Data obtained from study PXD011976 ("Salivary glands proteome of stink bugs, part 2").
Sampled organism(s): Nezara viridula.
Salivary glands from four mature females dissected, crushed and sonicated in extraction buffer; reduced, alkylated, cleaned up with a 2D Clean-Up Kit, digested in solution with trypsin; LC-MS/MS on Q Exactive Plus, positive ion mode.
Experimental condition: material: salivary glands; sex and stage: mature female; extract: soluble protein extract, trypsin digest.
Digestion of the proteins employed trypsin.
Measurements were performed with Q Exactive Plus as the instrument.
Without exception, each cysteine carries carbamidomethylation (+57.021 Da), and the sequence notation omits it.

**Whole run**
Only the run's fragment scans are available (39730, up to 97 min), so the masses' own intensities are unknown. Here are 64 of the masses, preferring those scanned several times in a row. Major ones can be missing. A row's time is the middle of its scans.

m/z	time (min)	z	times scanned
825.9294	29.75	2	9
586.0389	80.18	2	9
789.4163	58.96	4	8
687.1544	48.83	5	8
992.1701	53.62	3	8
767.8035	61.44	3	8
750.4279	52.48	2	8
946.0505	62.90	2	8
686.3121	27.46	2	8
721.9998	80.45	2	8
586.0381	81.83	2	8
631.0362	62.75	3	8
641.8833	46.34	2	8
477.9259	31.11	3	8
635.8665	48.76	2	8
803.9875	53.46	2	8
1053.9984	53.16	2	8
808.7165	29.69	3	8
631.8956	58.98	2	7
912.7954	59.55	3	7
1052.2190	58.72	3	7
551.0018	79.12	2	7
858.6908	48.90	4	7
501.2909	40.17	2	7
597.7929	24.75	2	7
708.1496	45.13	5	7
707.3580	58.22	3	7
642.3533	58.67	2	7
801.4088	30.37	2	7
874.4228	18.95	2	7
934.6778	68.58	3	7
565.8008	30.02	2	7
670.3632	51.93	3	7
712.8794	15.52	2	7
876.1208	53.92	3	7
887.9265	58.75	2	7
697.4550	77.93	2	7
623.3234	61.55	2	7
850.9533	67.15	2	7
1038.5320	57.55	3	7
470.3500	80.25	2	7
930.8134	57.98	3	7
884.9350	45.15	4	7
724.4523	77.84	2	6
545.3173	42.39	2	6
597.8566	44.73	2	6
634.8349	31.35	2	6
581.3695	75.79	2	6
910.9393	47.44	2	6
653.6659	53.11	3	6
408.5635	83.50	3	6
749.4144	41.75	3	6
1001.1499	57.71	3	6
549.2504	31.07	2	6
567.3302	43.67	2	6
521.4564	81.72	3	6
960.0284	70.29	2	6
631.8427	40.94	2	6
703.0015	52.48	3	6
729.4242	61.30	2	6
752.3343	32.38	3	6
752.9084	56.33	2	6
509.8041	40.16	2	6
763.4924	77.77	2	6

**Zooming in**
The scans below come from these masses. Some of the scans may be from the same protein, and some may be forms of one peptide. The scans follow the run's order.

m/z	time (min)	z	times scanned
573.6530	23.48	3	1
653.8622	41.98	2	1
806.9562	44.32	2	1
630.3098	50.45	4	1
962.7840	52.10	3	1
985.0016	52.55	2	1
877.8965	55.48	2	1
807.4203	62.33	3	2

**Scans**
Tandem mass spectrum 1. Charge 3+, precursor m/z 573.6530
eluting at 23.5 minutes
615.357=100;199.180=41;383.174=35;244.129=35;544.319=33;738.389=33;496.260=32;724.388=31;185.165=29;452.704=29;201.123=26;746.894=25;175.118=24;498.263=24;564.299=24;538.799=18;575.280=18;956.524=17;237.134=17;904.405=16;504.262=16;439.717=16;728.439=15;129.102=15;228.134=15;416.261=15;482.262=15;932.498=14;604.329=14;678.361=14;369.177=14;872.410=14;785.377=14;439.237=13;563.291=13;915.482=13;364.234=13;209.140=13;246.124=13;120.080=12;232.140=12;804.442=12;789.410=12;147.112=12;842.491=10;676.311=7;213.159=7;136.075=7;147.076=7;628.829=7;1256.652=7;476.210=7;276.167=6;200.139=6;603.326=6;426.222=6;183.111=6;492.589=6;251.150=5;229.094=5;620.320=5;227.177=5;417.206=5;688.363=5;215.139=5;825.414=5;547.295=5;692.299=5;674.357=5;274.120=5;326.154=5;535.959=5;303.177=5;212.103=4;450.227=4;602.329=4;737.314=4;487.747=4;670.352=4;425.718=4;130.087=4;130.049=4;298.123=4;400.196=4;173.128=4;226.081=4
Putative peptide: ILHVYHNNIAQLQR
Estimated confidence: 99%
Source protein: TEP1-F (NEZAVI_LOCUS3512, A0A9P0ECT3)
Peak labels: Y immonium 136.075 | y(1) 175.118 | a(2) 199.180 | b(2) 227.177 | y(2) 303.177 | b(3) 364.234 | int(HVY) 400.196 | y(3) 416.261 | b(7)++ 439.237 | b(8)-NH3++ 487.747 | b(8)++ 496.260 | y(12)+++ 498.263 | y(13)+++ 535.959 | y(4) 544.319 | y(9)++ 547.295 | y(5) 615.357 | y(10)-NH3++ 620.320 | y(10)++ 628.829 | y(11)++ 678.361 | y(6) 728.439 | y(12)++ 746.894 | y(7) 842.491 | y(8) 956.524 | y(10) 1256.652

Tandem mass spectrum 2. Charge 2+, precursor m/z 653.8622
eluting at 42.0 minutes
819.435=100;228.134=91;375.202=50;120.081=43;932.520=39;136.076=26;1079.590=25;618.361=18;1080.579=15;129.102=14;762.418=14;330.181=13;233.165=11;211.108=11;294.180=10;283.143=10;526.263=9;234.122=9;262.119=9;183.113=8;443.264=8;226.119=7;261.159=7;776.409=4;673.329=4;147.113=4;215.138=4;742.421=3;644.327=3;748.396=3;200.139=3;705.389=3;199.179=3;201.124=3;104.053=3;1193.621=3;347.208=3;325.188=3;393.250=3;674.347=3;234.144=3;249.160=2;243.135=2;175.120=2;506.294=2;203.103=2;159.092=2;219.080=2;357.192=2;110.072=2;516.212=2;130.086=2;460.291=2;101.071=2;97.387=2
Putative peptide: INFLGGSPQVFK
Estimated confidence: 99%
Source protein: TEP1-F (NEZAVI_LOCUS3512, A0A9P0ECT3)
Peak labels: Q immonium 101.071 | F immonium 120.081 | y(1)-H2O 129.102 | y(1)-NH3 130.086 | y(1) 147.113 | a(2) 200.139 | b(2)-NH3 211.108 | int(PQ) 226.119 | b(2) 228.134 | int(FL-CO) 233.165 | int(NF-CO) 234.122 | int(FL) 261.159 | int(NF) 262.119 | y(2) 294.180 | int(PQV) 325.188 | a(3) 347.208 | b(3)-H2O 357.192 | b(3) 375.202 | y(3) 393.250 | y(5) 618.361 | y(6) 705.389 | y(7) 762.418 | y(8) 819.435 | y(9) 932.520 | y(10) 1079.590 | y(11) 1193.621

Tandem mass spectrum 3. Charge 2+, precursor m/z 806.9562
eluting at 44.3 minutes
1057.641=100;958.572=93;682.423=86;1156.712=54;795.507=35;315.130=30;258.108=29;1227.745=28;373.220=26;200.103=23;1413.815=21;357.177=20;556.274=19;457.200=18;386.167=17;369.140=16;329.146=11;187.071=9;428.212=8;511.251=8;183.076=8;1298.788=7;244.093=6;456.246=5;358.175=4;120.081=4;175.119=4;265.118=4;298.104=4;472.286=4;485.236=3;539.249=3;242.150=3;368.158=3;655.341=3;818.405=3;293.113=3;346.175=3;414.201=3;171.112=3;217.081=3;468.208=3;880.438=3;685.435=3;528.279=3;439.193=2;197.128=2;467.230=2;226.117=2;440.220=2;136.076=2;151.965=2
Putative peptide: AQDAAVVYLPIVPTR
Estimated confidence: 99%
Source protein: TEP1-F (NEZAVI_LOCUS3512, A0A9P0ECT3)
Peak labels: Y immonium 136.076 | int(AV) 171.112 | y(1) 175.119 | b(2)-NH3 183.076 | int(DA) 187.071 | int(VP) 197.128 | b(2) 200.103 | int(AAV) 242.150 | int(QD) 244.093 | int(DAA) 258.108 | b(3)-NH3 298.104 | b(3) 315.130 | int(DAAV) 357.177 | a(4) 358.175 | b(4)-H2O 368.158 | b(4)-NH3 369.140 | y(3) 373.220 | b(4) 386.167 | b(5)-H2O 439.193 | b(5) 457.200 | y(4) 472.286 | a(6) 528.279 | b(6)-NH3 539.249 | b(6) 556.274 | b(7) 655.341 | y(6) 682.423 | y(7) 795.507 | b(8) 818.405 | y(8) 958.572 | y(9) 1057.641 | y(10) 1156.712 | y(11) 1227.745 | y(12) 1298.788 | y(13) 1413.815

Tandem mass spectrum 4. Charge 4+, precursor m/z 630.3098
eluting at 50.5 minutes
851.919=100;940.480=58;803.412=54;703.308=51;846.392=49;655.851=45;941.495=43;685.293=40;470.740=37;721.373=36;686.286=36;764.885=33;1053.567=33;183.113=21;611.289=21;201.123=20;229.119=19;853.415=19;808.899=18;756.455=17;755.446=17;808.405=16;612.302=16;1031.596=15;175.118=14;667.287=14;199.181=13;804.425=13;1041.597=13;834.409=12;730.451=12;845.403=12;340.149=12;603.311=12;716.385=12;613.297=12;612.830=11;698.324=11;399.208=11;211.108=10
Putative peptide: QVEMNTISSSMSGLIHSLGYAHR
Estimated confidence: 99%
Source protein: Glutathione synthetase (NEZAVI_LOCUS12896, A0A9P0HM93)
Peak labels: y(1) 175.118 | int(IS-H2O) 183.113 | int(IS) 201.123 | b(2)-NH3 211.108 | int(VE) 229.119 | b(3)-NH3 340.149 | y(8)++ 470.740 | y(12)++ 655.851 | b(6)-H2O 685.293 | b(6)-NH3 686.286 | b(6) 703.308 | y(6) 716.385 | y(13)++ 721.373 | y(14)++ 764.885 | y(7) 803.412 | y(15)++ 808.405 | y(16)++ 851.919 | y(8) 940.480 | y(9) 1053.567

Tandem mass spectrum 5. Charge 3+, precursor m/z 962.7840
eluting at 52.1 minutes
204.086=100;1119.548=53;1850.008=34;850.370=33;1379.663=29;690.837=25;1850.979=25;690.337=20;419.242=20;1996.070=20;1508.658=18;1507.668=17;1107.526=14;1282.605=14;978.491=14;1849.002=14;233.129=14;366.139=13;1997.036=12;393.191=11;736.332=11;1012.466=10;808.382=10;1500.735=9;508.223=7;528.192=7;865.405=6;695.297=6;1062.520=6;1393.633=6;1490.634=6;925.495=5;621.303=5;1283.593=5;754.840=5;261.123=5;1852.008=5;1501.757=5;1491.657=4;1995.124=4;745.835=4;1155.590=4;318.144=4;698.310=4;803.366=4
Putative peptide: VDLHDDLGLEGNDNPYGVLNDIDSMR
Estimated confidence: 90%
Source protein: TEP1-F (NEZAVI_LOCUS3512, A0A9P0ECT3)
Peak labels: b(4)++ 233.129 | int(PY) 261.123 | int(PYG) 318.144 | y(3) 393.191 | y(4) 508.223 | y(5) 621.303 | y(12)++ 690.337 | y(12)++ M+1 690.837 | b(6) 695.297 | y(6) 736.332 | b(14)-NH3++ 745.835 | b(7) 808.382 | y(7) 850.370 | b(8) 865.405 | b(9) 978.491 | y(9) 1062.520 | b(10) 1107.526 | y(10) 1119.548 | y(11) 1282.605 | y(12) 1379.663 | b(13) 1393.633 | b(14)-NH3 1490.634 | b(14) 1507.668

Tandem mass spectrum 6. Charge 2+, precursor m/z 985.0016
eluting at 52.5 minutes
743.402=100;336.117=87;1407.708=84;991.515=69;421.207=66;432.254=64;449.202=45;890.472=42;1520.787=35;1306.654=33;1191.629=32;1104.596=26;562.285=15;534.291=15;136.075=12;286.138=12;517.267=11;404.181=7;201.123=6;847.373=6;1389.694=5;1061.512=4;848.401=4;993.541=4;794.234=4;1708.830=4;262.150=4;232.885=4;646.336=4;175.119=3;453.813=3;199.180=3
Putative peptide: YGDIITDSLTFPVN(deam)GISR
Estimated confidence: 98%
Source protein: TEP1-F (NEZAVI_LOCUS3512, A0A9P0ECT3)
Peak labels: Y immonium 136.075 | y(1) 175.119 | int(SL) 201.123 | y(2) 262.150 | int(GDI) 286.138 | b(3) 336.117 | a(4) 421.207 | y(4) 432.254 | b(4) 449.202 | a(5) 534.291 | b(5) 562.285 | y(7) 743.402 | b(8)-H2O 847.373 | y(8) 890.472 | y(9) 991.515 | b(10)-H2O 1061.512 | y(10) 1104.596 | y(11) 1191.629 | y(12) 1306.654 | y(13)-H2O 1389.694 | y(13) 1407.708 | y(14) 1520.787

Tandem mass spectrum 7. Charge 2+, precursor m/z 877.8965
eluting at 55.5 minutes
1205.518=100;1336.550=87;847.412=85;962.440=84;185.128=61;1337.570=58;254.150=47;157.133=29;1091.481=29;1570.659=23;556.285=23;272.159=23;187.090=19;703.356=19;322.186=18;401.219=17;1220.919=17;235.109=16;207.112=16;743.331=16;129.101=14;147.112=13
Putative peptide: ALSFMNEDGSFSFFR
Estimated confidence: 99%
Source protein: TEP1-F (NEZAVI_LOCUS3512, A0A9P0ECT3)
Peak labels: a(2) 157.133 | b(2) 185.128 | int(SF-CO) 207.112 | int(SF) 235.109 | b(3)-H2O 254.150 | b(3) 272.159 | y(2) 322.186 | b(4)-H2O 401.219 | y(4) 556.285 | y(5) 703.356 | y(7) 847.412 | y(8) 962.440 | y(9) 1091.481 | y(10) 1205.518 | y(11) 1336.550 | y(13) 1570.659

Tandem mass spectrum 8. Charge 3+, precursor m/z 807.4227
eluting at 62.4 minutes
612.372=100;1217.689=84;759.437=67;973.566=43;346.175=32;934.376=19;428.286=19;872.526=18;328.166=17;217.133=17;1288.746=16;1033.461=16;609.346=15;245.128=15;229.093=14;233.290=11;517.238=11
Putative peptide: NNFDENSLVVAPFTLFPSPIAK
Estimated confidence: 90%
Source protein: Glutathione synthetase (NEZAVI_LOCUS12896, A0A9P0HM93)
Peak labels: int(PF-CO) 217.133 | b(2) 229.093 | int(PF) 245.128 | int(PFT-H2O) 328.166 | int(PFT) 346.175 | y(4) 428.286 | y(11)++ 609.346 | y(6) 612.372 | y(7) 759.437 | y(8) 872.526 | b(8) 934.376 | y(9) 973.566 | b(9) 1033.461 | y(11) 1217.689 | y(12) 1288.746

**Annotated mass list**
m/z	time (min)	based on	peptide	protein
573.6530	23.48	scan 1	ILHVYHNNIAQLQR	TEP1-F (A0A9P0ECT3)
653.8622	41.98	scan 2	INFLGGSPQVFK	TEP1-F (A0A9P0ECT3)
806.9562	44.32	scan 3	AQDAAVVYLPIVPTR	TEP1-F (A0A9P0ECT3)
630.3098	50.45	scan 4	QVEMNTISSSMSGLIHSLGYAHR	Glutathione synthetase (A0A9P0HM93)
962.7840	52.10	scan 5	VDLHDDLGLEGNDNPYGVLNDIDSMR	TEP1-F (A0A9P0ECT3)
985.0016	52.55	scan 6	YGDIITDSLTFPVN(deam)GISR	TEP1-F (A0A9P0ECT3)
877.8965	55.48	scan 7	ALSFMNEDGSFSFFR	TEP1-F (A0A9P0ECT3)
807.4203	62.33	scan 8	NNFDENSLVVAPFTLFPSPIAK	Glutathione synthetase (A0A9P0HM93)

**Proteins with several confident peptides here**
- Scans 1, 2, 3, 5, 6 and 7: 6 peptides of TEP1-F (NEZAVI_LOCUS3512, A0A9P0ECT3). These scans cover residues 287-298, 361-386, 491-508, 816-830, 980-994 and 1273-1286 of its 1317 residues.
- Scans 4 and 8: 2 peptides of Glutathione synthetase (NEZAVI_LOCUS12896, A0A9P0HM93). These scans cover residues 40-61 and 140-162 of its 471 residues.